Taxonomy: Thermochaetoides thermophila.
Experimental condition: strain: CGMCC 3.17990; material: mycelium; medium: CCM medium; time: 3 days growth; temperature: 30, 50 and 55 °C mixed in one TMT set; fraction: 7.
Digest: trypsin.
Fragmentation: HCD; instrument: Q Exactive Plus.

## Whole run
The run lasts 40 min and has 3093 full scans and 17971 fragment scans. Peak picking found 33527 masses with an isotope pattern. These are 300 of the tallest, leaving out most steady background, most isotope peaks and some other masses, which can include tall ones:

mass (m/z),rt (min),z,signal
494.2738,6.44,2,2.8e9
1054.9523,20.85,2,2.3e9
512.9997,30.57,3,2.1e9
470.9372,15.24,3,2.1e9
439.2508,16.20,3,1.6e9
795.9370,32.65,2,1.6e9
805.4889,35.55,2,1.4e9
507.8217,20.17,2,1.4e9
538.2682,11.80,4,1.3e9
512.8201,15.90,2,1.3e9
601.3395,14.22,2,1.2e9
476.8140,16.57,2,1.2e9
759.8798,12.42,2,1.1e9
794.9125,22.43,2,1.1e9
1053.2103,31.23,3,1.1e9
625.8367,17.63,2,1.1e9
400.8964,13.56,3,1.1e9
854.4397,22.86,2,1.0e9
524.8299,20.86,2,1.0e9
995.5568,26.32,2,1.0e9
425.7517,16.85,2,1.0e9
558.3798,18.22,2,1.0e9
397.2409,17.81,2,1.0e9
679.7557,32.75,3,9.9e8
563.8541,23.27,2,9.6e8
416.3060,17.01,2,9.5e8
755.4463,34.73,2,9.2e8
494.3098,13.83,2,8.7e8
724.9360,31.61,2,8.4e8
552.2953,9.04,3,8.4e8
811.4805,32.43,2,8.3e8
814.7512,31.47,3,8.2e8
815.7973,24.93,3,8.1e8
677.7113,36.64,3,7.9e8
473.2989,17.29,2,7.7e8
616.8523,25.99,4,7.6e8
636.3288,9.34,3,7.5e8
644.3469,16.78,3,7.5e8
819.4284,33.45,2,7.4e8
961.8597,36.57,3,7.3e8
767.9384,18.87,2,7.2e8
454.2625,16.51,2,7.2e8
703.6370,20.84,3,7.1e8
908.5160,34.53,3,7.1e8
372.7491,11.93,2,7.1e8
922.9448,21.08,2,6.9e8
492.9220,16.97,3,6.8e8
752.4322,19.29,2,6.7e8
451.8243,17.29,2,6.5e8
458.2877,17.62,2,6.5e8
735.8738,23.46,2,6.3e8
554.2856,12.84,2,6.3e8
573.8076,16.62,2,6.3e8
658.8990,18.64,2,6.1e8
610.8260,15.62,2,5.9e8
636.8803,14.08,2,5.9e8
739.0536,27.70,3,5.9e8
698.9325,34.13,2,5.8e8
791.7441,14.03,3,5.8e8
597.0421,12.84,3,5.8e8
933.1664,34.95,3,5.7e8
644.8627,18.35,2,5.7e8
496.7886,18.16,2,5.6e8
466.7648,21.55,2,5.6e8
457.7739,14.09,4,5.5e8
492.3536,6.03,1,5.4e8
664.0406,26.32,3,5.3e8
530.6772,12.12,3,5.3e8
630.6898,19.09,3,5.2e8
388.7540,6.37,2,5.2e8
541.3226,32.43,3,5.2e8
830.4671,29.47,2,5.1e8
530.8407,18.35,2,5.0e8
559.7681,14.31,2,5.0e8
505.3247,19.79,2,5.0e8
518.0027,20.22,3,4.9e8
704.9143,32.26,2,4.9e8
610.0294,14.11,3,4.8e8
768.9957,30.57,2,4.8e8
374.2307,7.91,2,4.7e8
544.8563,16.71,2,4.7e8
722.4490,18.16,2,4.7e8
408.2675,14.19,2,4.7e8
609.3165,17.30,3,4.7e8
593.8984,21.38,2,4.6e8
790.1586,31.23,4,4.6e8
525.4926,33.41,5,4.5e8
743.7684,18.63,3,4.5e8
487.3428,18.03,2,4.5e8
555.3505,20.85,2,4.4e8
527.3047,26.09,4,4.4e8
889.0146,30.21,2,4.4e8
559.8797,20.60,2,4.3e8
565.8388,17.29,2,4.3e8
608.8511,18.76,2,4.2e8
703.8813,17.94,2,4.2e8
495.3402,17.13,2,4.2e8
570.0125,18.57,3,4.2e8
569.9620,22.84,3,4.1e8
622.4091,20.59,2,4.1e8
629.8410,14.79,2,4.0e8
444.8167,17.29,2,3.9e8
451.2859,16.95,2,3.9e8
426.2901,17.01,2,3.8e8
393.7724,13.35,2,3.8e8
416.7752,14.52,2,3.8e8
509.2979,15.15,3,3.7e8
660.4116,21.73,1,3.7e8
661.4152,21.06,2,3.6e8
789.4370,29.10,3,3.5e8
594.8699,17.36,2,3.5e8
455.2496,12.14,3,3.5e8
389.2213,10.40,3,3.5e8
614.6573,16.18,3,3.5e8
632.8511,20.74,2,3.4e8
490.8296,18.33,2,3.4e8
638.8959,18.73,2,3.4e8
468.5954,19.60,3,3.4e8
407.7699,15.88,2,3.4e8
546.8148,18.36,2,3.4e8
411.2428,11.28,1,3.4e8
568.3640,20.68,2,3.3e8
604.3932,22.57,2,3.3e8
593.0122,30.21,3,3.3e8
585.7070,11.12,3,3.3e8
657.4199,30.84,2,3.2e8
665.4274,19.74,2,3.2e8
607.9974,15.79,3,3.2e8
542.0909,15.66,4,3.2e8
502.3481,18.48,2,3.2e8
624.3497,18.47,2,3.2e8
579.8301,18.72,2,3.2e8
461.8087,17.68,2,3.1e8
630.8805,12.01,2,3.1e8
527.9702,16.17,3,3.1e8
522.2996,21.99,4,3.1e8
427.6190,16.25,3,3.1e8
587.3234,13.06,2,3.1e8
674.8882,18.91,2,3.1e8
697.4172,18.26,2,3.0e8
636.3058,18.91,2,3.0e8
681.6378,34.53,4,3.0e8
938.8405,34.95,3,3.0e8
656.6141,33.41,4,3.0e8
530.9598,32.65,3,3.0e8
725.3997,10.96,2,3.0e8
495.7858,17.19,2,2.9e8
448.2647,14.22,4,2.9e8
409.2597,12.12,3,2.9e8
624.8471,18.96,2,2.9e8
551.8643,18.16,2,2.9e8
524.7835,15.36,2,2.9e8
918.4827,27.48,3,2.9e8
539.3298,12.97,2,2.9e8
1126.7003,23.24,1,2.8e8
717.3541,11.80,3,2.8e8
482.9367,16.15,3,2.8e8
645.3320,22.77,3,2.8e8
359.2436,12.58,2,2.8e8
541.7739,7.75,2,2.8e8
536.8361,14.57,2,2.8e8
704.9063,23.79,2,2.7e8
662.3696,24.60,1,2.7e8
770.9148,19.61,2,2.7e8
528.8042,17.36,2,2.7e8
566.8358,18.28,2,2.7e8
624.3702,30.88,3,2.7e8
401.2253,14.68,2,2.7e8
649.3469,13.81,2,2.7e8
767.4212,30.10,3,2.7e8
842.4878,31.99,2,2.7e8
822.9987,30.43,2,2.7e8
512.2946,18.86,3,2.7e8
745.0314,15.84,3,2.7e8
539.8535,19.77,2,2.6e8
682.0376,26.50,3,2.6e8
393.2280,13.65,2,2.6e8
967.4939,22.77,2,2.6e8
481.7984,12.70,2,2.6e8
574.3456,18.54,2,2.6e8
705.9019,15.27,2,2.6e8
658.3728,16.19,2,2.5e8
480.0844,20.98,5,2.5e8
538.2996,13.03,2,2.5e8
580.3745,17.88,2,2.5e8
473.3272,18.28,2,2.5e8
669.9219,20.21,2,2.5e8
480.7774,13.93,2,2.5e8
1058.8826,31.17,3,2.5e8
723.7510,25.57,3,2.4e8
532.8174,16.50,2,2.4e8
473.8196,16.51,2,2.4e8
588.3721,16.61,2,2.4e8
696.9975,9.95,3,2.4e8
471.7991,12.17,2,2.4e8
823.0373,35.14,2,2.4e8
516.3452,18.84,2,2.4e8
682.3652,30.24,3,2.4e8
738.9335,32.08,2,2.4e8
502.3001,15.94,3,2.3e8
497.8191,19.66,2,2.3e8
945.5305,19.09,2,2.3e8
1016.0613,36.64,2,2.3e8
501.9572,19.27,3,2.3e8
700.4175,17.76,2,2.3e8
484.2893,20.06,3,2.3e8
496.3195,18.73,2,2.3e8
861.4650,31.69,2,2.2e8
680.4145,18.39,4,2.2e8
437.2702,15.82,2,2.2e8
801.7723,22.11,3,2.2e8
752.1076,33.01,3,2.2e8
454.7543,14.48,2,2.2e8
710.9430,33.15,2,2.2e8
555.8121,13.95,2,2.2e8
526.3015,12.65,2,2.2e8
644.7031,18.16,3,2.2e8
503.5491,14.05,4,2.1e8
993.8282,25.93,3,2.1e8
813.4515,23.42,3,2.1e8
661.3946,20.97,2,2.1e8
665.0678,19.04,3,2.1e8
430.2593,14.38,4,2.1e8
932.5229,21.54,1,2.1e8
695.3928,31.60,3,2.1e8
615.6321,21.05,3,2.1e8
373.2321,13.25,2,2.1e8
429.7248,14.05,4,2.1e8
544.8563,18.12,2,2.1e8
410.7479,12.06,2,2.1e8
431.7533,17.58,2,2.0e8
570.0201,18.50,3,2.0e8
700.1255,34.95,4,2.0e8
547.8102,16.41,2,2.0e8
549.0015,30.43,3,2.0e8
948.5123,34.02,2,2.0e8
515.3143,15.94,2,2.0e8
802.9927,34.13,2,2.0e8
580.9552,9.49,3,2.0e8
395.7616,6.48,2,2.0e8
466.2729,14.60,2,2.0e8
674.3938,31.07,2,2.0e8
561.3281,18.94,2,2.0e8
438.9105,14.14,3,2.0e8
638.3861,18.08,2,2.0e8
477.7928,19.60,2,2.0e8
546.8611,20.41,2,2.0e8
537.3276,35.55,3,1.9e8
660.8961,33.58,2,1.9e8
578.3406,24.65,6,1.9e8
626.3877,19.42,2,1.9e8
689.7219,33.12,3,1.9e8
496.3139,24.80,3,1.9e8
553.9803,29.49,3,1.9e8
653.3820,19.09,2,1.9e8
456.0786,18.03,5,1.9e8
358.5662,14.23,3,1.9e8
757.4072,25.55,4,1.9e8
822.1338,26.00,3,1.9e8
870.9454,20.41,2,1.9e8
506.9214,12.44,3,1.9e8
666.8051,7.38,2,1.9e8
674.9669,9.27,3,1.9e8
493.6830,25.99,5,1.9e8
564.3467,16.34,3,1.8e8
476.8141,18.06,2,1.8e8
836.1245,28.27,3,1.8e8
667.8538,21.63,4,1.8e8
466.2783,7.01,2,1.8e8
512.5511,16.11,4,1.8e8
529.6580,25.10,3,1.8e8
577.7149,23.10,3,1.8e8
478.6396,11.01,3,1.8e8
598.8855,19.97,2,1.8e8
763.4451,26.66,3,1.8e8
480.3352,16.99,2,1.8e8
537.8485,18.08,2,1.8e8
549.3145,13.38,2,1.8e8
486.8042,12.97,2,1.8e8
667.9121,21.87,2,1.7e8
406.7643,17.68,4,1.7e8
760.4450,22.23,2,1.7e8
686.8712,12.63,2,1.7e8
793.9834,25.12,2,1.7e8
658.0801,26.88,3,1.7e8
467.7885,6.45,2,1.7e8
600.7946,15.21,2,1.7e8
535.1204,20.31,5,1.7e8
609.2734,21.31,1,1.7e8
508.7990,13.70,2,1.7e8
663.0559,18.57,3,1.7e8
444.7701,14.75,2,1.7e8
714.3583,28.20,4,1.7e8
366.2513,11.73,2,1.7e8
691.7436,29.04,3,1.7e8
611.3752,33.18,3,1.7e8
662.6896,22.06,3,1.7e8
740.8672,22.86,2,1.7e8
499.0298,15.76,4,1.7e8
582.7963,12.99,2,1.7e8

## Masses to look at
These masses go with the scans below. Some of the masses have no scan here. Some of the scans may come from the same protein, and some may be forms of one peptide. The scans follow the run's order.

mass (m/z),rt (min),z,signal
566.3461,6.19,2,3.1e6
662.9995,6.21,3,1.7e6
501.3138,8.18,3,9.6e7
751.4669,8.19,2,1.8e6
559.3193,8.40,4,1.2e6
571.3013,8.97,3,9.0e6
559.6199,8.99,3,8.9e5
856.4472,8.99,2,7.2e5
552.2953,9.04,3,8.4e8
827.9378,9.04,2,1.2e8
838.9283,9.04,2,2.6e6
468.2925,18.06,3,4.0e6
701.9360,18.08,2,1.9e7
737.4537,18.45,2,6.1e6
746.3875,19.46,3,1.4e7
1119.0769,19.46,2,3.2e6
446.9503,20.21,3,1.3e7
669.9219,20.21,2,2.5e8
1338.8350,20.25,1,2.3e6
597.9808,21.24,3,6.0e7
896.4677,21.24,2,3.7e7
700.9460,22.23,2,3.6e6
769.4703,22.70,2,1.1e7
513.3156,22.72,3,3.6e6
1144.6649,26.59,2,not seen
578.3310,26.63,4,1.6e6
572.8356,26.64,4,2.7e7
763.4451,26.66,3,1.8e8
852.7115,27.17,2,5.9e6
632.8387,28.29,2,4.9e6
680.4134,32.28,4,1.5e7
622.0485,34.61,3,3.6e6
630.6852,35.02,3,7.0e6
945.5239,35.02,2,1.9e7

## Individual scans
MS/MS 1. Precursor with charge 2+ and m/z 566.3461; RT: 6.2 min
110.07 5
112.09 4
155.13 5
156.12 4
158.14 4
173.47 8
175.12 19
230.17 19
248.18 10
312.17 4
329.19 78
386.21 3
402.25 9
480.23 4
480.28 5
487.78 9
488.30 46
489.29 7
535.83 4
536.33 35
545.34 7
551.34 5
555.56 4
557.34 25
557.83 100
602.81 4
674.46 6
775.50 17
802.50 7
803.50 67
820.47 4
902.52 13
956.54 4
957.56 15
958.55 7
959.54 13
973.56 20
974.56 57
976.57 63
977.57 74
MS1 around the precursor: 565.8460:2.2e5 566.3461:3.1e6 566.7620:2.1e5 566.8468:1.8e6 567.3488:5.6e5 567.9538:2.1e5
Annotation: no assignments
Proposed peptide: no confident match

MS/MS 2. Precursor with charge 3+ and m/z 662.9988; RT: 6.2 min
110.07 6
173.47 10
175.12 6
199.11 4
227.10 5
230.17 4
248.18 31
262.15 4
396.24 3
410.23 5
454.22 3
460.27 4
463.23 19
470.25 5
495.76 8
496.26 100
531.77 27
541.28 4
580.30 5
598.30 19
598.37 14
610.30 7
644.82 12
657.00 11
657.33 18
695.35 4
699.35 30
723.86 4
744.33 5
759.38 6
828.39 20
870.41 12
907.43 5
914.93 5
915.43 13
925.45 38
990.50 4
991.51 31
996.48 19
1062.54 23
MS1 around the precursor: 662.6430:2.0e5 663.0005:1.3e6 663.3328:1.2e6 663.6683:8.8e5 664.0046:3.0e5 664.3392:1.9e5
Annotation: no assignments
Proposed peptide: not identified

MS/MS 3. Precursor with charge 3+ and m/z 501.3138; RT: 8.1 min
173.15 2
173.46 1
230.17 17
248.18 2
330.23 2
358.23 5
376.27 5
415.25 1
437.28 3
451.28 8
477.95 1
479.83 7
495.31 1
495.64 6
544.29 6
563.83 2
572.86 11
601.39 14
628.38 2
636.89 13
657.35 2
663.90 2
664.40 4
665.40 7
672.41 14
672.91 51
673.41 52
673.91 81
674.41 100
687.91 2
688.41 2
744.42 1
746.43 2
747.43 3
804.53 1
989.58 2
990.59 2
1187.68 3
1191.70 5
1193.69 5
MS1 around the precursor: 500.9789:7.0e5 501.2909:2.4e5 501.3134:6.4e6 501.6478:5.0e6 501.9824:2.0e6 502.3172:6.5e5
Annotation:
230.17  intact tag
330.23  a1
358.23  b1
376.27  y1
415.25  b2
451.28  b4(2+)
479.83  y4(2+)
495.31  precursor-H2O(3+)
495.64  precursor-NH3(3+)
544.29  b3
563.83  b6(2+)
572.86  y6(2+)
601.39  y3
Proposed peptide: [TMT6plex]-QGEK[TMT6plex]PQK[TMT6plex]
Confidence in the match: 99%
Also possible: none

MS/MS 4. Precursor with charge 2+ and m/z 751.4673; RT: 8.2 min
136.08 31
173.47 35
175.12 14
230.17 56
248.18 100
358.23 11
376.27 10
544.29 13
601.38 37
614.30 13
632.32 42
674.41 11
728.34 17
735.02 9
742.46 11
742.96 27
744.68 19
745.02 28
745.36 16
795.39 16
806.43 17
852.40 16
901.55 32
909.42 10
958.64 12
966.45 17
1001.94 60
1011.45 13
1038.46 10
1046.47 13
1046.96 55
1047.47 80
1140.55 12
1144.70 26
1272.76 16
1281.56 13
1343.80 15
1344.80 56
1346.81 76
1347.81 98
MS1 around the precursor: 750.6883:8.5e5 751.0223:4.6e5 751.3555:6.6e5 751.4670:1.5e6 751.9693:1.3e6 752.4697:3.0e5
Same neutral mass as scan 3, at another charge and at about the same time. Shared peaks include that scan's b1, b3, y1 and y3.
Annotation:
230.17  intact tag
358.23  b1
376.27  y1
544.29  b3
601.38  y3
742.46  precursor-H2O(2+)
742.96  precursor-NH3(2+)
901.55  b4
958.64  y4
1144.70  y6
Proposed peptide: [TMT6plex]-QGEK[TMT6plex]PQK[TMT6plex]
Confidence in the match: 95%
Also possible: none

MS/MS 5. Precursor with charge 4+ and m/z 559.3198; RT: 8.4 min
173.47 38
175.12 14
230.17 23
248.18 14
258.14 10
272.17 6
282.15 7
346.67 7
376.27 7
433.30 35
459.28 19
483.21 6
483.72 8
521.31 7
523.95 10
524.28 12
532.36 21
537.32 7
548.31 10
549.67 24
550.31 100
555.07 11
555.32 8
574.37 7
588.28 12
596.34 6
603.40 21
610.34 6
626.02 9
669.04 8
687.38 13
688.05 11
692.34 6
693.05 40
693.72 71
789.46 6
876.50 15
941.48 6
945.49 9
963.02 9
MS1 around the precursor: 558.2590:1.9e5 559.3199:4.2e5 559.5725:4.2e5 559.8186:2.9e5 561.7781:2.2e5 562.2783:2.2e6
Annotation: no assignments
Proposed peptide: no peptide assigned

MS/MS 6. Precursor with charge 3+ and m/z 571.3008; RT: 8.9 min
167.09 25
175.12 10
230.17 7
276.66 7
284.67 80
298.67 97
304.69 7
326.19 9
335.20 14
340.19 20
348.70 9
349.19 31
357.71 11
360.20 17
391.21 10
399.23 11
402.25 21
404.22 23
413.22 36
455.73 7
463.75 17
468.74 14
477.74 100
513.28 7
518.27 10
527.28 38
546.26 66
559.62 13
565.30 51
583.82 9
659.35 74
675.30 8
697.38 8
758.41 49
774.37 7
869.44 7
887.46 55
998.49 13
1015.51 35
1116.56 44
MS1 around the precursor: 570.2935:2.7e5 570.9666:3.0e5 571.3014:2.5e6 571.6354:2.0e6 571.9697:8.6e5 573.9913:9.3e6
Annotation:
175.12  y1
230.17  intact tag
298.67  b3(2+)
340.19  b4-H2O(2+)
349.19  b4(2+)
360.20  y3
399.23  EVLG internal
402.25  b2
404.22  b5-H2O(2+)
413.22  b5(2+)
468.74  b6-H2O(2+)
477.74  b6(2+)
518.27  b7-H2O(2+)
527.28  b7(2+)
546.26  y5
565.30  precursor-H2O(3+)
583.82  b8(2+)
659.35  y6
697.38  b4
758.41  y7
869.44  y8-H2O
887.46  y8
998.49  y9-NH3
1015.51  y9
1116.56  y10
Proposed peptide: [TMT6plex]-ATH[Carbamidomethyl]TQEVLGEQGR
Confidence in the match: 90%
Also possible: none

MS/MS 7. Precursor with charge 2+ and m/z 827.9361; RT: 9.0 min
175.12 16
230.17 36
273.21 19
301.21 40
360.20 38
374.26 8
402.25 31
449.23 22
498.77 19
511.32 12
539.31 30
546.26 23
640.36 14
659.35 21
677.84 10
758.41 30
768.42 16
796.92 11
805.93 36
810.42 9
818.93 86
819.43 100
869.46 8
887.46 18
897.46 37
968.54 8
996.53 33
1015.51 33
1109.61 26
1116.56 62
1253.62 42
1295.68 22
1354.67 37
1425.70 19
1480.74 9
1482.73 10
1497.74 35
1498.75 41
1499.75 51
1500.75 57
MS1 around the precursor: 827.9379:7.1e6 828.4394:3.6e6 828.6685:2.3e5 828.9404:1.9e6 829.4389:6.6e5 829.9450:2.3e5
Against scan 6, the neutral mass is about 57.02 Da lighter. Recurring here: scan 6's y1, y3, y5, y6, y7, y8, y9 and y10. Moved by the same mass, divided by the ion's charge: scan 6's b4 to 640.36, b6(2+) to 449.23, b7(2+) to 498.77.
Annotation:
175.12  y1
230.17  intact tag
273.21  a1
301.21  b1
360.20  y3
374.26  a2
402.25  b2
449.23  b6(2+)
498.77  b7(2+)
511.32  a3
539.31  b3
546.26  y5
640.36  b4
659.35  y6
677.84  y12(2+)
758.41  y7
768.42  b5
818.93  precursor-H2O(2+)
819.43  precursor-NH3(2+)
869.46  a6
887.46  y8
897.46  b6
968.54  a7
996.53  b7
1015.51  y9
1109.61  b8
1116.56  y10
1253.62  y11
1295.68  b10
1354.67  y12
Proposed peptide: [TMT6plex]-ATHTQEVLGEQGR
Confidence in the match: 99%
Also possible: none

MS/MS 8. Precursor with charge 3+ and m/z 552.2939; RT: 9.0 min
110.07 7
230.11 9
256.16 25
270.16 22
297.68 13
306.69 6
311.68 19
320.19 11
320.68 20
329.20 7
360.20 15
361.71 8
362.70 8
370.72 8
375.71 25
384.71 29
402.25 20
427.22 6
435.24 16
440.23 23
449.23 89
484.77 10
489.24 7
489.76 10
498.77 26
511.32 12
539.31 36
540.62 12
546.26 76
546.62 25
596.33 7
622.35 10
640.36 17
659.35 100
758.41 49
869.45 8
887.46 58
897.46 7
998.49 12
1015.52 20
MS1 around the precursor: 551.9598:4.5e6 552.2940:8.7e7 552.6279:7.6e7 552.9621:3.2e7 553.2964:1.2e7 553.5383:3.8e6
The same neutral mass as scan 7, at another charge and at about the same time. Shared peaks include that scan's b6(2+), b7(2+), y3, y5, y6, y7, y8 and y9.
Annotation:
110.07  imm H
230.11  TQ internal
270.16  b3(2+)
311.68  b4-H2O(2+)
320.68  b4(2+)
360.20  y3
375.71  b5-H2O(2+)
384.71  b5(2+)
402.25  b2
440.23  b6-H2O(2+)
449.23  b6(2+)
489.24  y4
489.76  b7-H2O(2+)
498.77  b7(2+)
511.32  a3
539.31  b3
546.26  y5
546.62  precursor-NH3(3+)
622.35  b4-H2O
640.36  b4
659.35  y6
758.41  y7
869.45  y8-H2O
887.46  y8
897.46  b6
998.49  y9-NH3
1015.52  y9
Proposed peptide: [TMT6plex]-ATHTQEVLGEQGR
Confidence in the match: 99%
Also possible: none

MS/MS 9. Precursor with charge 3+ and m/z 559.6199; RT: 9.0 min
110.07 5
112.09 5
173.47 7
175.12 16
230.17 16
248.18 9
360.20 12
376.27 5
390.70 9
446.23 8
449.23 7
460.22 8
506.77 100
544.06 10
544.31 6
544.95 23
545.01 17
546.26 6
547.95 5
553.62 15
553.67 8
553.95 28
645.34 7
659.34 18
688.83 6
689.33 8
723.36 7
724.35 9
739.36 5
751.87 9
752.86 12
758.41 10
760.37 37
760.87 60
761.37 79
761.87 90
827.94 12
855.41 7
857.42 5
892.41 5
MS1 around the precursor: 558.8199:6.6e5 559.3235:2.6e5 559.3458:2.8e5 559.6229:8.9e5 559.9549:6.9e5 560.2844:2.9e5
Against scan 8, the neutral mass is about 21.98 Da heavier. The peaks in common include that scan's y3, y5, y6 and y7. Moved by the same mass, divided by the ion's charge: scan 8's b6(2+) to 460.22.
Annotation:
110.07  imm H
112.09  imm R-NH3
175.12  y1
230.17  intact tag
360.20  y3
460.22  b6(2+)
546.26  y5
553.62  precursor-H2O(3+)
553.95  precursor-NH3(3+)
659.34  y6
688.83  y12(2+)
689.33  y12(2+)+i
723.36  b11(2+)
751.87  b12(2+)
758.41  y7
892.41  y8-NH3
Proposed peptide: [TMT6plex]-ATHTQEVLGEQGR with a sodium ion in place of a proton (+21.982 Da); the site is not settled
Confidence in the match: 90%
Also possible: none

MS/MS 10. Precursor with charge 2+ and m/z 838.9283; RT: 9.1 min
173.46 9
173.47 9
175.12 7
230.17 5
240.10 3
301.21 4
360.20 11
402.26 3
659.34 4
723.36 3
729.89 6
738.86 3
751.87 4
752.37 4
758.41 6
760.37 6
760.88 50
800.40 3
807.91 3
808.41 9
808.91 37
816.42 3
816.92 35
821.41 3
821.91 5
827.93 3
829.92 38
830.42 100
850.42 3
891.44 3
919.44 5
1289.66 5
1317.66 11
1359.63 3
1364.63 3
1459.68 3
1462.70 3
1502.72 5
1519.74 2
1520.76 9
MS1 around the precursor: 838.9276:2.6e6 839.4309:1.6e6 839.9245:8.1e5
The same neutral mass as scan 9, at another charge and at about the same time. The peaks in common include that scan's b11(2+), b12(2+), y1, y3, y6 and y7.
Annotation:
175.12  y1
230.17  intact tag
301.21  b1
360.20  y3
402.26  b2
659.34  y6
723.36  b11(2+)
751.87  b12(2+)
752.37  b12(2+)+i
758.41  y7
829.92  precursor-H2O(2+)
830.42  precursor-NH3(2+)
891.44  a6
919.44  b6
1289.66  a10
1317.66  b10
1359.63  y12-NH3
1502.72  b12
Proposed peptide: [TMT6plex]-ATHTQEVLGEQGR + a sodium ion in place of a proton (+21.982 Da) (site open)
Confidence in the match: 90%
Also possible: none

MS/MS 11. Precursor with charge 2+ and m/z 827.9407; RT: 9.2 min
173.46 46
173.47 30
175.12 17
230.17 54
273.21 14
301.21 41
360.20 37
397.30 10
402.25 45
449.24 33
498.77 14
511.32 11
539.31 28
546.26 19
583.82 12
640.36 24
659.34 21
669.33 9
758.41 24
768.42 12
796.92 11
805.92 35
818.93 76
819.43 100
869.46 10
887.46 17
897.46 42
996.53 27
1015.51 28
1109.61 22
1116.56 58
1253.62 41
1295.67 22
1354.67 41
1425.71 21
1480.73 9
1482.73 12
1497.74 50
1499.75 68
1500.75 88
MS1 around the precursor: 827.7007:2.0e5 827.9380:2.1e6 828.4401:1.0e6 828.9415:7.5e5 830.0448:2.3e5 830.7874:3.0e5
The same neutral mass as scan 8, at another charge and at about the same time. The peaks in common include that scan's b6(2+), b7(2+), y3, y5, y6, y7, y8 and y9.
Annotation:
175.12  y1
230.17  intact tag
273.21  a1
301.21  b1
360.20  y3
402.25  b2
449.24  b6(2+)
498.77  b7(2+)
511.32  a3
539.31  b3
546.26  y5
583.82  b9(2+)
640.36  b4
659.34  y6
758.41  y7
768.42  b5
818.93  precursor-H2O(2+)
819.43  precursor-NH3(2+)
869.46  a6
887.46  y8
897.46  b6
996.53  b7
1015.51  y9
1109.61  b8
1116.56  y10
1253.62  y11
1295.67  b10
1354.67  y12
Proposed peptide: [TMT6plex]-ATHTQEVLGEQGR
Confidence in the match: 99%
Also possible: none

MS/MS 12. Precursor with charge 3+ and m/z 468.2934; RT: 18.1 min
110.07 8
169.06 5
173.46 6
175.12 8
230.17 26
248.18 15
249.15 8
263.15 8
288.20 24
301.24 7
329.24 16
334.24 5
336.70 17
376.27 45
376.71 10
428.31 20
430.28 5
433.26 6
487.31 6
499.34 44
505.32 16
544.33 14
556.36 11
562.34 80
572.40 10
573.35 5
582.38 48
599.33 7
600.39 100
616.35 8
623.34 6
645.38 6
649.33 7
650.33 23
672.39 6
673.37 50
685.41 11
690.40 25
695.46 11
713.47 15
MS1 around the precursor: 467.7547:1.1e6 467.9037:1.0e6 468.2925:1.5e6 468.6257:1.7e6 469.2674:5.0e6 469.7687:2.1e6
Annotation:
230.17  intact tag
301.24  a1
329.24  b1
336.70  y4-H2O(2+)
376.27  y1
428.31  b2
487.31  y2-H2O
499.34  b3
505.32  y2
544.33  y3-H2O
562.34  y3
572.40  a4
582.38  b4-H2O
600.39  b4
672.39  y4-H2O
673.37  y4-NH3
690.40  y4
695.46  b5-H2O
713.47  b5
Proposed peptide: [TMT6plex]-VVATIQGEK[TMT6plex]
Confidence in the match: 99%
Also possible: none

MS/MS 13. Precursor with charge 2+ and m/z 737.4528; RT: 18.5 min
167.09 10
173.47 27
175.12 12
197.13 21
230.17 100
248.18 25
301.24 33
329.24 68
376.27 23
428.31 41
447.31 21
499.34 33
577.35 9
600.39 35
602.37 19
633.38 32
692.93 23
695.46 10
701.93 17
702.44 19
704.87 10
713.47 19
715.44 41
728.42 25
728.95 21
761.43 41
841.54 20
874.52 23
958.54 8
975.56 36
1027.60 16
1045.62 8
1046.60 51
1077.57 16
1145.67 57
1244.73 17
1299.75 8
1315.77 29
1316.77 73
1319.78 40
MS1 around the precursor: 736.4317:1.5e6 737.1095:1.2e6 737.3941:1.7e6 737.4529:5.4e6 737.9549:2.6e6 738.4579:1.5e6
Relative to scan 12, the neutral mass is about 71.03 Da heavier. Recurring here: that scan's b1, b2, b3, b4 and b5. Shifted by that mass: scan 12's y1 to 447.31 (y2 here), y3 to 633.38 (y4 here), y4 to 761.43 (y5 here).
Annotation:
230.17  intact tag
301.24  a1
329.24  b1
428.31  b2
447.31  y2
499.34  b3
600.39  b4
633.38  y4
692.93  b9(2+)
695.46  b5-H2O
713.47  b5
761.43  y5
841.54  b6
874.52  y6
958.54  y7-NH3
975.56  y7
1027.60  b8
1046.60  y8
1145.67  y9
Proposed peptide: [TMT6plex]-VVATIQGEK[TMT6plex]A
Confidence in the match: 99%
Also possible: none

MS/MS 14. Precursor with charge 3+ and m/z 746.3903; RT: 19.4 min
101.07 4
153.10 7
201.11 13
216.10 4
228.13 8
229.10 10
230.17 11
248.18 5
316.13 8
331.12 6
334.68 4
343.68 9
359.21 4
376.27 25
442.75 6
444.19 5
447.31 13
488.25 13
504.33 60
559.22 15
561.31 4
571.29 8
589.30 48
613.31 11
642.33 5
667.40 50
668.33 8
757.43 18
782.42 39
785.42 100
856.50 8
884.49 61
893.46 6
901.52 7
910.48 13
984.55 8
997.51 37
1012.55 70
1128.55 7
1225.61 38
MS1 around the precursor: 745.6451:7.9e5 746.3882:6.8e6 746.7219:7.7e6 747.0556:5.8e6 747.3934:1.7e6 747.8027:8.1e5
Annotation:
101.07  imm Q
201.11  PM-CO internal
216.10  SQ internal
228.13  VQ internal
229.10  PM internal
230.17  intact tag
316.13  PMS internal
331.12  SQD internal
359.21  b1
376.27  y1
444.19  QPMS internal
447.31  y2
488.25  b2
504.33  y3
559.22  PMSQD internal
561.31  a3
571.29  b3-H2O
589.30  b3
613.31  y9(2+)
667.40  y4
757.43  a5
782.42  y5
785.42  b5
856.50  a6
884.49  b6
893.46  y6-NH3
910.48  y6
984.55  a7
997.51  y7
1012.55  b7
1128.55  y8
1225.61  y9
Proposed peptide: [TMT6plex]-EETPVVQPMSQDYGAK[TMT6plex]
Confidence in the match: 99%
Also possible: none

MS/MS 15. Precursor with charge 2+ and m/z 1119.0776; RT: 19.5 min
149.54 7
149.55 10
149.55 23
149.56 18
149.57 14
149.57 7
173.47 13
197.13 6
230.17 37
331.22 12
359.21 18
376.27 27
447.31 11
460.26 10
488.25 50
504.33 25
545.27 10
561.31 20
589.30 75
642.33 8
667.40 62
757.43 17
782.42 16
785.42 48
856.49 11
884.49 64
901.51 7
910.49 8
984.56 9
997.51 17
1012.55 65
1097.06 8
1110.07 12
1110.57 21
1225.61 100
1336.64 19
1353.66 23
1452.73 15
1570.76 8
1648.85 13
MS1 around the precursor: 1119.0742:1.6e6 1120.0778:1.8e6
The same neutral mass as scan 14, at another charge and at about the same time. Shared peaks include scan 14's y1, y2, y3, y4, y5, y6, y7 and y9.
Annotation:
197.13  PV internal
230.17  intact tag
331.22  a1
359.21  b1
376.27  y1
447.31  y2
460.26  a2
488.25  b2
504.33  y3
561.31  a3
589.30  b3
667.40  y4
757.43  a5
782.42  y5
785.42  b5
856.49  a6
884.49  b6
910.49  y6
984.56  a7
997.51  y7
1012.55  b7
1110.07  precursor-H2O(2+)
1110.57  precursor-NH3(2+)
1225.61  y9
1336.64  y10-NH3
1353.66  y10
1452.73  y11
1570.76  b12
1648.85  y13
Proposed peptide: [TMT6plex]-EETPVVQPMSQDYGAK[TMT6plex]
Confidence in the match: 99%
Also possible: none

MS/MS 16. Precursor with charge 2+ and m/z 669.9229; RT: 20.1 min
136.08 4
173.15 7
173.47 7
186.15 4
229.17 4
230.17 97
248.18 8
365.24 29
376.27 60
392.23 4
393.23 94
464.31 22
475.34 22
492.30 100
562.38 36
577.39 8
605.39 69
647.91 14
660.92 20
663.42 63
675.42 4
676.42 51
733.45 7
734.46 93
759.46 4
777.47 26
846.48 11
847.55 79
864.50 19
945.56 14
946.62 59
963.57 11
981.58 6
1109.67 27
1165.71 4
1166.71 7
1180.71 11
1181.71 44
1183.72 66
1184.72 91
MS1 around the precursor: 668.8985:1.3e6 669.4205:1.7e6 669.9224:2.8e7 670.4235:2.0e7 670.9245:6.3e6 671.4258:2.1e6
Annotation:
136.08  imm Y
230.17  intact tag
365.24  a1
376.27  y1
393.23  b1
464.31  a2
475.34  y2
492.30  b2
562.38  y3
577.39  a3
605.39  b3
660.92  precursor-H2O(2+)
663.42  y4
676.42  b4
734.46  y5
759.46  b5-H2O
777.47  b5
847.55  y6
864.50  b6
945.56  b7-H2O
946.62  y7
963.57  b7
Proposed peptide: [TMT6plex]-YVIATSVK[TMT6plex]
Confidence in the match: 99%
Also possible: none

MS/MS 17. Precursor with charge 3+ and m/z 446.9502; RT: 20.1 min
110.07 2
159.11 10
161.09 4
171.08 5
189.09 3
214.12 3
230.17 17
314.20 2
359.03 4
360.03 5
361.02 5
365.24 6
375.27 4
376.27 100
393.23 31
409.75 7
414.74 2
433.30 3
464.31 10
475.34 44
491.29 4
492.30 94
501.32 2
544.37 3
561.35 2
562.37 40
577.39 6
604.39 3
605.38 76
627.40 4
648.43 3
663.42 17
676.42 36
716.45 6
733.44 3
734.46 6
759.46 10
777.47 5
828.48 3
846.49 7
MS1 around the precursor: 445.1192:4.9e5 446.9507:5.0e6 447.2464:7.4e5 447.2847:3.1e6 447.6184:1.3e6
The same neutral mass as scan 16, at another charge and at about the same time. Recurring here: that scan's b3, b4, b5, y1, y2, y3, y4 and y5.
Annotation:
161.09  TS-CO internal
171.08  TS-H2O internal
189.09  TS internal
230.17  intact tag
365.24  a1
376.27  y1
393.23  b1
464.31  a2
475.34  y2
492.30  b2
544.37  y3-H2O
562.37  y3
577.39  a3
605.38  b3
648.43  a4
663.42  y4
676.42  b4
716.45  y5-H2O
734.46  y5
759.46  b5-H2O
777.47  b5
846.49  b6-H2O
Proposed peptide: [TMT6plex]-YVIATSVK[TMT6plex]
Confidence in the match: 99%
Also possible: none

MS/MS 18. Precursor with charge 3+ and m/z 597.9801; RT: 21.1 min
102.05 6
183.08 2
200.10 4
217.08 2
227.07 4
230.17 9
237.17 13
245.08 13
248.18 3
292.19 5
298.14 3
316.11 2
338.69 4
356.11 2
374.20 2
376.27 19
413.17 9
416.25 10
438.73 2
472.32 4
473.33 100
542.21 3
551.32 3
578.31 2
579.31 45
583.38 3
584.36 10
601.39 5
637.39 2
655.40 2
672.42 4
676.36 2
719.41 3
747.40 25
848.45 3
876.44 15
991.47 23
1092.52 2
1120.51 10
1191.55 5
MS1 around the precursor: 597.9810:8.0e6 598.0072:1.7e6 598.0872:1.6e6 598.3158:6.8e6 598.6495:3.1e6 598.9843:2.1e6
Annotation:
102.05  imm E
200.10  AQ internal
217.08  ED-CO internal
227.07  ED-H2O internal
230.17  intact tag
237.17  y2(2+)
245.08  ED internal
298.14  PAE internal
316.11  AED internal
376.27  y1
413.17  PAED internal
416.25  b1
473.33  y2
542.21  PAEDE internal
551.32  a2
579.31  b2
583.38  y3-H2O
584.36  y3-NH3
601.39  y3
655.40  y4-NH3
672.42  y4
676.36  b3
719.41  a4
747.40  b4
848.45  a5
876.44  b5
991.47  b6
1092.52  a7
1120.51  b7
1191.55  b8
Proposed peptide: [TMT6plex]-WYPAEDEAQPK[TMT6plex]
Confidence in the match: 99%
Also possible: none

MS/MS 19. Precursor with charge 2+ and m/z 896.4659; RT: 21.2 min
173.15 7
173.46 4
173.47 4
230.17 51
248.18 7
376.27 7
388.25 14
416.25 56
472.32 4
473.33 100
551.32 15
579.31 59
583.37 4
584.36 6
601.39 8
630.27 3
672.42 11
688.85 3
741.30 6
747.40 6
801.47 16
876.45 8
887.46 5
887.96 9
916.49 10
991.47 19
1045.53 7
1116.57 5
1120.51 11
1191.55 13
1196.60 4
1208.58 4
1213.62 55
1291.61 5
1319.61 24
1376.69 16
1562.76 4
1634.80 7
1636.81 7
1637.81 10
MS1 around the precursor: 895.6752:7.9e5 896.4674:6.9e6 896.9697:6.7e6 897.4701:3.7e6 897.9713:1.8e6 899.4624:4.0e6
Same neutral mass as scan 18, at another charge and at about the same time. Recurring here: scan 18's b5, b6, b7, b8, y1, y2, y3 and y4.
Annotation:
230.17  intact tag
376.27  y1
388.25  a1
416.25  b1
473.33  y2
551.32  a2
579.31  b2
583.37  y3-H2O
584.36  y3-NH3
601.39  y3
672.42  y4
688.85  y10(2+)
747.40  b4
801.47  y5
876.45  b5
887.46  precursor-H2O(2+)
887.96  precursor-NH3(2+)
916.49  y6
991.47  b6
1045.53  y7
1116.57  y8
1120.51  b7
1191.55  b8
1196.60  y9-NH3
1213.62  y9
1291.61  a9
1319.61  b9
1376.69  y10
Proposed peptide: [TMT6plex]-WYPAEDEAQPK[TMT6plex]
Confidence in the match: 99%
Also possible: none

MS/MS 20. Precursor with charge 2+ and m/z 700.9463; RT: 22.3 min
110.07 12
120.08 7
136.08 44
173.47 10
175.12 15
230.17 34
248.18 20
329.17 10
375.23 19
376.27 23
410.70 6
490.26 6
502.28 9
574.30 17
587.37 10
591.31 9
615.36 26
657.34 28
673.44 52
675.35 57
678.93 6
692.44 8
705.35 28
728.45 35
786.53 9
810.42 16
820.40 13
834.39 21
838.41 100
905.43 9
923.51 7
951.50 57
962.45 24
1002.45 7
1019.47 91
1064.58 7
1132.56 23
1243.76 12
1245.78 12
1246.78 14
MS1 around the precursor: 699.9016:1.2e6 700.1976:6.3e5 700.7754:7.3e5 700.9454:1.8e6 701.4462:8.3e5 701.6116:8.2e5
Annotation:
230.17  intact tag
376.27  y1
502.28  b3
587.37  a4
615.36  b4
673.44  y4
692.44  precursor-NH3(2+)
728.45  b5
786.53  y5
Proposed peptide: [TMT6plex]-GTNLLPTVK[TMT6plex]
Confidence in the match: 99%
Also possible: none

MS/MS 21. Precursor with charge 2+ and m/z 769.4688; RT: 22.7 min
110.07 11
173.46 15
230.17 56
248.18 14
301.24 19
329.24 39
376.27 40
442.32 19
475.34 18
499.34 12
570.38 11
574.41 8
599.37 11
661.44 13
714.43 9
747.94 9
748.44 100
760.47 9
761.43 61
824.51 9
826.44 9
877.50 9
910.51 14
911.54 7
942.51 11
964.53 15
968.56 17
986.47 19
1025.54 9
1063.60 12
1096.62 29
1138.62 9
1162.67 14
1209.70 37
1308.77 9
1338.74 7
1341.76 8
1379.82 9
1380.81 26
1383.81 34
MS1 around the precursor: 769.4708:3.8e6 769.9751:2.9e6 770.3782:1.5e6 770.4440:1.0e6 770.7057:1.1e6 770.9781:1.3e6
Annotation:
230.17  intact tag
301.24  a1
329.24  b1
376.27  y1
442.32  b2
475.34  y2
499.34  b3
570.38  b4
574.41  y3
661.44  y4
714.43  b6
760.47  precursor-H2O(2+)
824.51  y5
877.50  b7
911.54  y6
964.53  b8
968.56  y7
1063.60  b9
1096.62  y9
1162.67  b10
1209.70  y10
Proposed peptide: [TMT6plex]-VLGAGSYSVVK[TMT6plex]
Confidence in the match: 99%
Also possible: none

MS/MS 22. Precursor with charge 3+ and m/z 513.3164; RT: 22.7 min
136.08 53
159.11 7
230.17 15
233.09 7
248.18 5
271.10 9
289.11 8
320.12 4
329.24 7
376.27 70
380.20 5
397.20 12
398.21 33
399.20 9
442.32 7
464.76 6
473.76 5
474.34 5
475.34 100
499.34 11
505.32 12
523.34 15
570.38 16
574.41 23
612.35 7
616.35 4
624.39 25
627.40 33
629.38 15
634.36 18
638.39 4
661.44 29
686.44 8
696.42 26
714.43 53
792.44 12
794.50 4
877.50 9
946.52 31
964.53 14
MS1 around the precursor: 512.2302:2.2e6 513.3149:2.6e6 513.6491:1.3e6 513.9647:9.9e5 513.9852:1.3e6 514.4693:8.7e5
Same neutral mass as scan 21, in a different charge state and at about the same time. Shared peaks include that scan's b4, b6, b7, b8, y1, y2, y3 and y4.
Annotation:
136.08  imm Y
230.17  intact tag
329.24  b1
376.27  y1
442.32  b2
475.34  y2
499.34  b3
570.38  b4
574.41  y3
627.40  b5
661.44  y4
686.44  a6
696.42  b6-H2O
714.43  b6
877.50  b7
946.52  b8-H2O
964.53  b8
Proposed peptide: [TMT6plex]-VLGAGSYSVVK[TMT6plex]
Confidence in the match: 99%
Also possible: none

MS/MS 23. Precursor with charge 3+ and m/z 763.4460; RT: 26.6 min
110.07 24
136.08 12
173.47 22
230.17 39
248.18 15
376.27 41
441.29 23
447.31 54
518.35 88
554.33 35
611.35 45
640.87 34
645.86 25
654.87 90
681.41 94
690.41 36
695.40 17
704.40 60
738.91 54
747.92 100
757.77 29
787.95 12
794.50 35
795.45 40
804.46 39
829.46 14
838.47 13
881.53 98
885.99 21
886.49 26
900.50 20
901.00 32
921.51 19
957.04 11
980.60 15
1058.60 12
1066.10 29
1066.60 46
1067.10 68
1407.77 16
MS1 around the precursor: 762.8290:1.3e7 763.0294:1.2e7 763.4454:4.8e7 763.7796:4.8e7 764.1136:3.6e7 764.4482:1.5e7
Annotation:
136.08  imm Y
230.17  intact tag
376.27  y1
441.29  b3(2+)
447.31  y2
518.35  y3
554.33  b5(2+)
611.35  b6(2+)
645.86  b7-H2O(2+)
654.87  b7(2+)
681.41  y4
695.40  b8-H2O(2+)
704.40  b8(2+)
738.91  b9-H2O(2+)
747.92  b9(2+)
757.77  precursor-NH3(3+)
794.50  y5
804.46  b10(2+)
881.53  y6
885.99  b11(2+)
886.49  b11(2+)+i
921.51  b12(2+)
980.60  y7
1407.77  y11
Proposed peptide: [TMT6plex]-FK[TMT6plex]FPENSVSLYAAK[TMT6plex]
Confidence in the match: 99%
Also possible: none

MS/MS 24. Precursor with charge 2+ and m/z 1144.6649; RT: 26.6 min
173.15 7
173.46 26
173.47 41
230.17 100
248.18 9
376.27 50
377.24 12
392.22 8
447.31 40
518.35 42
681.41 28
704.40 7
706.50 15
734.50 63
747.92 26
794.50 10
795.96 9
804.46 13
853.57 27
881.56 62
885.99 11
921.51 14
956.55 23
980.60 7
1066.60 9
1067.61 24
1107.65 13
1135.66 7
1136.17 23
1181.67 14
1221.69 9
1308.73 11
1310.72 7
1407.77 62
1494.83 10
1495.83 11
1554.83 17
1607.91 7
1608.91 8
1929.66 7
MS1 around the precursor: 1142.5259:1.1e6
The same neutral mass as scan 23, in a different charge state and at about the same time. Shared peaks include scan 23's b12(2+), y1, y2, y3, y4, y5, y7 and y11.
Annotation:
230.17  intact tag
376.27  y1
377.24  b1
447.31  y2
518.35  y3
681.41  y4
704.40  b8(2+)
706.50  a2
734.50  b2
747.92  b9(2+)
794.50  y5
804.46  b10(2+)
853.57  a3
881.56  b3
885.99  b11(2+)
921.51  b12(2+)
956.55  y13(2+)
980.60  y7
1107.65  b5
1135.66  precursor-H2O(2+)
1181.67  y9
1221.69  b6
1308.73  b7
1310.72  y10
1407.77  y11
1494.83  b9
1495.83  b9+i
1554.83  y12
1607.91  b10
1608.91  b10+i
Proposed peptide: [TMT6plex]-FK[TMT6plex]FPENSVSLYAAK[TMT6plex]
Confidence in the match: 99%
Also possible: none

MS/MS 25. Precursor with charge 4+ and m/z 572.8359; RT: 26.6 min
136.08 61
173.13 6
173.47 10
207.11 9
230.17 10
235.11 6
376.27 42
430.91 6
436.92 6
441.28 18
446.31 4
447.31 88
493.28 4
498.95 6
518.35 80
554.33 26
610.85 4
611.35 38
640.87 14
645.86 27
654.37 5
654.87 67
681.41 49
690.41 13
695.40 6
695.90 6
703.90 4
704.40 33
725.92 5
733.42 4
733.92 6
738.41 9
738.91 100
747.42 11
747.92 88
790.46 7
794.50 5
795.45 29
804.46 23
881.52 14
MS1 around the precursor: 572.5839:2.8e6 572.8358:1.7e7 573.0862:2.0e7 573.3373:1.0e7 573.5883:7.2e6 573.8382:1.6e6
Same neutral mass as scan 24, at another charge and at about the same time. The peaks in common include scan 24's b8(2+), b9(2+), b10(2+), y1, y2, y3, y4 and y5.
Annotation:
136.08  imm Y
207.11  YA-CO internal
230.17  intact tag
235.11  YA internal
376.27  y1
441.28  b3(2+)
447.31  y2
518.35  y3
554.33  b5(2+)
611.35  b6(2+)
645.86  b7-H2O(2+)
654.87  b7(2+)
681.41  y4
695.40  b8-H2O(2+)
695.90  b8-H2O(2+)+i
704.40  b8(2+)
738.91  b9-H2O(2+)
747.92  b9(2+)
794.50  y5
795.45  b10-H2O(2+)
804.46  b10(2+)
881.52  y6
Proposed peptide: [TMT6plex]-FK[TMT6plex]FPENSVSLYAAK[TMT6plex]
Confidence in the match: 99%
Also possible: none

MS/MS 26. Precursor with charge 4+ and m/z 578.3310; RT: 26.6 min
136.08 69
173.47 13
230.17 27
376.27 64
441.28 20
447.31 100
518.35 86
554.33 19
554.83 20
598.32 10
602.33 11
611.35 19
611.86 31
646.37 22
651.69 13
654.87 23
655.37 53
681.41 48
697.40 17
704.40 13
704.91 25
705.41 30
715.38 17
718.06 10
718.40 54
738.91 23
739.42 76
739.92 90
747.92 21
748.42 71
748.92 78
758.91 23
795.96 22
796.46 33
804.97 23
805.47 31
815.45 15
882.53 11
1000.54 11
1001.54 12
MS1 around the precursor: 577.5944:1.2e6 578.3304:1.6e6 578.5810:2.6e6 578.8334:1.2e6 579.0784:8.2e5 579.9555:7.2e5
Annotation: no assignments
Proposed peptide: no confident match

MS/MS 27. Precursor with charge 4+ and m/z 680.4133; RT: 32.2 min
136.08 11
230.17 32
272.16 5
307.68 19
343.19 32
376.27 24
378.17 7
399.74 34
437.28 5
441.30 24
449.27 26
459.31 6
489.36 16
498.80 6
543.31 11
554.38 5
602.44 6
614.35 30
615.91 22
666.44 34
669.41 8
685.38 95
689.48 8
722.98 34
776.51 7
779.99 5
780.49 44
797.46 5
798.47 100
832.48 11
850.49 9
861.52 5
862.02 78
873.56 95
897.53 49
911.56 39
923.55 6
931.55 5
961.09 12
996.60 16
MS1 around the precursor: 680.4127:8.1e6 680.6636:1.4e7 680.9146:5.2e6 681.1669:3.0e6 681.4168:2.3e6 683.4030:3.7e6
Annotation:
136.08  imm Y
230.17  intact tag
376.27  y1
378.17  VYD internal
437.28  y6(2+)
441.30  TK[TMT6plex]-H2O internal
459.31  TK[TMT6plex] internal
489.36  y2
543.31  b3
602.44  y3
614.35  b4
615.91  y7(2+)
666.44  y8(2+)
685.38  b5
689.48  y4
722.98  y9(2+)
776.51  y5
780.49  y10(2+)
798.47  b6
862.02  y11(2+)
873.56  y6
897.53  b7
911.56  y12(2+)
923.55  b13(2+)
961.09  y13(2+)
996.60  b8
Proposed peptide: [TMT6plex]-NAQAALVVYDLTK[TMT6plex]PSSLIK[TMT6plex]
Confidence in the match: 99%
Also possible: none

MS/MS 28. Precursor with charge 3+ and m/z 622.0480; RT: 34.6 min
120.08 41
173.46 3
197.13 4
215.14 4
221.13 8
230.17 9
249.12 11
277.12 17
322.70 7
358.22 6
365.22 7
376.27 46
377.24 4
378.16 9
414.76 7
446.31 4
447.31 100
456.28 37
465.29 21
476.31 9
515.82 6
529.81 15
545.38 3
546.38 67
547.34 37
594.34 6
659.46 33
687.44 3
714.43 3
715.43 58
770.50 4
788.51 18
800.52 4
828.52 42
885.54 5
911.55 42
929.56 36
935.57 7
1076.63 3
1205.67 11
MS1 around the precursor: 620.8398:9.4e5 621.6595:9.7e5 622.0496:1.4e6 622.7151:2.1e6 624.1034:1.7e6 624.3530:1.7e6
Annotation:
120.08  imm F
197.13  LT-H2O internal
215.14  LT internal
221.13  TF-CO internal
230.17  intact tag
249.12  TF internal
277.12  FE internal
376.27  y1
377.24  b1
378.16  TFE internal
447.31  y2
476.31  b2
546.38  y3
547.34  b3
659.46  y4
687.44  a5
715.43  b5
770.50  y5-H2O
788.51  y5
800.52  a6
828.52  b6
911.55  b7-H2O
929.56  b7
935.57  y6
1076.63  b8
1205.67  b9
Proposed peptide: [TMT6plex]-FVAPALTFELVAK[TMT6plex]
Confidence in the match: 99%
Also possible: none

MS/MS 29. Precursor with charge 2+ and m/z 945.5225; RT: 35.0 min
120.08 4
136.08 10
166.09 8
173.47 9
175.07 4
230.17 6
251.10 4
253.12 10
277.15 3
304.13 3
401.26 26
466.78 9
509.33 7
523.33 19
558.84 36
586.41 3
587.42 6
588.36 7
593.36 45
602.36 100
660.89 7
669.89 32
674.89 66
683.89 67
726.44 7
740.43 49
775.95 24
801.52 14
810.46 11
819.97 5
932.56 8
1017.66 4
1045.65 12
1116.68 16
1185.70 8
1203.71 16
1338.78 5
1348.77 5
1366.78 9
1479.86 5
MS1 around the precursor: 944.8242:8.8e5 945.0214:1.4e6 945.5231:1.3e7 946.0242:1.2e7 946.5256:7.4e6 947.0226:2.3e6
Annotation:
120.08  imm F
136.08  imm Y
166.09  y1
175.07  SS internal
230.17  intact tag
251.10  SY internal
253.12  y2
277.15  YL internal
558.84  b6(2+)
587.42  b1
593.36  b7-H2O(2+)
602.36  b7(2+)
674.89  b8-H2O(2+)
683.89  b8(2+)
740.43  b9(2+)
775.95  b10(2+)
801.52  b3
810.46  b11-H2O(2+)
932.56  b4
1017.66  a5
1045.65  b5
1116.68  b6
1185.70  b7-H2O
1203.71  b7
1338.78  a8
1348.77  b8-H2O
1366.78  b8
1479.86  b9
Proposed peptide: [TMT6plex]-K[TMT6plex]VDMLASYLASSF
Confidence in the match: 99%
Also possible: none

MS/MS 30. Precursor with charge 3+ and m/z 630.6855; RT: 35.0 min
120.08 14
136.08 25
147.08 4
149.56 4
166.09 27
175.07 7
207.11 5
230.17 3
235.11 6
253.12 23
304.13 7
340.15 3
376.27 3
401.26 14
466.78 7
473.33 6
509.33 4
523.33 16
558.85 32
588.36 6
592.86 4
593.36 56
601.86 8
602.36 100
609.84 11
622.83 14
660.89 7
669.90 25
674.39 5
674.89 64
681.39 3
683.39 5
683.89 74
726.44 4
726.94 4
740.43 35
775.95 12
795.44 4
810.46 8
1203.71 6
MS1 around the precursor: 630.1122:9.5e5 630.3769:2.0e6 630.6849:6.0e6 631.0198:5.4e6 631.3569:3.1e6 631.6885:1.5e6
Same neutral mass as scan 29, in a different charge state and at about the same time. Recurring here: that scan's b6(2+), b7, b7(2+), b8(2+), b9(2+), b10(2+), y1 and y2.
Annotation:
120.08  imm F
136.08  imm Y
147.08  SS-CO internal
166.09  y1
175.07  SS internal
230.17  intact tag
235.11  y2-H2O
253.12  y2
340.15  y3
401.26  b3(2+)
466.78  b4(2+)
523.33  b5(2+)
558.85  b6(2+)
593.36  b7-H2O(2+)
602.36  b7(2+)
674.89  b8-H2O(2+)
683.89  b8(2+)
740.43  b9(2+)
775.95  b10(2+)
810.46  b11-H2O(2+)
1203.71  b7
Proposed peptide: [TMT6plex]-K[TMT6plex]VDMLASYLASSF
Confidence in the match: 99%
Also possible: none

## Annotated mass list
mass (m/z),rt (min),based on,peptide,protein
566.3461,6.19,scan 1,unlabelled,-
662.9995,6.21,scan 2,unlabelled,-
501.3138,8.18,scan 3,[TMT6plex]-QGEK[TMT6plex]PQK[TMT6plex],60S ribosomal protein L6 (G0S0D6)
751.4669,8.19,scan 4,[TMT6plex]-QGEK[TMT6plex]PQK[TMT6plex],60S ribosomal protein L6 (G0S0D6)
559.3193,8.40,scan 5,unlabelled,-
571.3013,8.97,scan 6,[TMT6plex]-ATH[Carbamidomethyl]TQEVLGEQGR,40S ribosomal protein S3 (G0S6I7)
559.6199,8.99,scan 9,[TMT6plex]-ATHTQEVLGEQGR with a sodium ion in place of a proton (+21.982 Da) (unlocalised),40S ribosomal protein S3 (G0S6I7)
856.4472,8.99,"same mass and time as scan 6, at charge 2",[TMT6plex]-ATH[Carbamidomethyl]TQEVLGEQGR,40S ribosomal protein S3 (G0S6I7)
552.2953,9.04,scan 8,[TMT6plex]-ATHTQEVLGEQGR,40S ribosomal protein S3 (G0S6I7)
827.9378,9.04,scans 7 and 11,[TMT6plex]-ATHTQEVLGEQGR,40S ribosomal protein S3 (G0S6I7)
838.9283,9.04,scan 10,"[TMT6plex]-ATHTQEVLGEQGR, carrying a sodium ion in place of a proton (+21.982 Da) at an undetermined site",40S ribosomal protein S3 (G0S6I7)
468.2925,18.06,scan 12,[TMT6plex]-VVATIQGEK[TMT6plex],Uncharacterized protein (G0S692)
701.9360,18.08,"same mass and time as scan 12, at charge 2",[TMT6plex]-VVATIQGEK[TMT6plex],Uncharacterized protein (G0S692)
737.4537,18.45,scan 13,[TMT6plex]-VVATIQGEK[TMT6plex]A,Uncharacterized protein (G0S692)
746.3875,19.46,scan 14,[TMT6plex]-EETPVVQPMSQDYGAK[TMT6plex],40S ribosomal protein S3 (G0S6I7)
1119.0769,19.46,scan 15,[TMT6plex]-EETPVVQPMSQDYGAK[TMT6plex],40S ribosomal protein S3 (G0S6I7)
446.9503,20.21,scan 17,[TMT6plex]-YVIATSVK[TMT6plex],60S ribosomal protein L6 (G0S0D6)
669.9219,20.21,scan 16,[TMT6plex]-YVIATSVK[TMT6plex],60S ribosomal protein L6 (G0S0D6)
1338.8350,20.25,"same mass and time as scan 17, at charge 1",[TMT6plex]-YVIATSVK[TMT6plex],60S ribosomal protein L6 (G0S0D6)
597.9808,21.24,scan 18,[TMT6plex]-WYPAEDEAQPK[TMT6plex],60S ribosomal protein L6 (G0S0D6)
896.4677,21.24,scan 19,[TMT6plex]-WYPAEDEAQPK[TMT6plex],60S ribosomal protein L6 (G0S0D6)
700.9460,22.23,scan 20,[TMT6plex]-GTNLLPTVK[TMT6plex],Calcium/calmodulin dependent protein kinase-like protein (G0S266)
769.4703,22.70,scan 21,[TMT6plex]-VLGAGSYSVVK[TMT6plex],Calcium/calmodulin dependent protein kinase-like protein (G0S266)
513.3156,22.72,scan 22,[TMT6plex]-VLGAGSYSVVK[TMT6plex],Calcium/calmodulin dependent protein kinase-like protein (G0S266)
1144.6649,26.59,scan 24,[TMT6plex]-FK[TMT6plex]FPENSVSLYAAK[TMT6plex],40S ribosomal protein S3 (G0S6I7)
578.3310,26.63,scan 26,unlabelled,-
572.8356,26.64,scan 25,[TMT6plex]-FK[TMT6plex]FPENSVSLYAAK[TMT6plex],40S ribosomal protein S3 (G0S6I7)
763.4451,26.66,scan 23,[TMT6plex]-FK[TMT6plex]FPENSVSLYAAK[TMT6plex],40S ribosomal protein S3 (G0S6I7)
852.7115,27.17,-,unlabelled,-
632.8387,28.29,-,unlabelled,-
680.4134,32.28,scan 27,[TMT6plex]-NAQAALVVYDLTK[TMT6plex]PSSLIK[TMT6plex],Vacuolar protein sorting-associated protein 21-like protein (G0SHN0)
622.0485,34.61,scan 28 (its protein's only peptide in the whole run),[TMT6plex]-FVAPALTFELVAK[TMT6plex],Queuine tRNA-ribosyltransferase catalytic subunit 1 (G0S897) (rests on one peptide)
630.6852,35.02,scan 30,[TMT6plex]-K[TMT6plex]VDMLASYLASSF,60S ribosomal protein L6 (G0S0D6)
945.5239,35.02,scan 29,[TMT6plex]-K[TMT6plex]VDMLASYLASSF,60S ribosomal protein L6 (G0S0D6)

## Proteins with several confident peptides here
- Scans 3, 4, 16, 17, 18, 19, 29 and 30: 4 peptides of 60S ribosomal protein L6 (CTHT_0009640, G0S0D6, Chaetomium thermophilum). These scans cover residues 27-37, 101-108, 145-151 and 175-187 of its 200 residues.
- Scans 6, 7, 8, 9, 10, 11, 14, 15, 23, 24 and 25: 3 peptides of 40S ribosomal protein S3 (CTHT_0026360, G0S6I7, Chaetomium thermophilum). These scans cover residues 55-67, 80-93 and 218-233 of its 254 residues.
- Scans 12 and 13: 2 peptides of Uncharacterized protein (CTHT_0025920, G0S692, Chaetomium thermophilum). These scans cover residues 140-149 of its 149 residues.
- Scans 20, 21 and 22: 2 peptides of Calcium/calmodulin dependent protein kinase-like protein (CTHT_0016150, G0S266, Chaetomium thermophilum). These scans cover residues 25-35 and 296-304 of its 475 residues.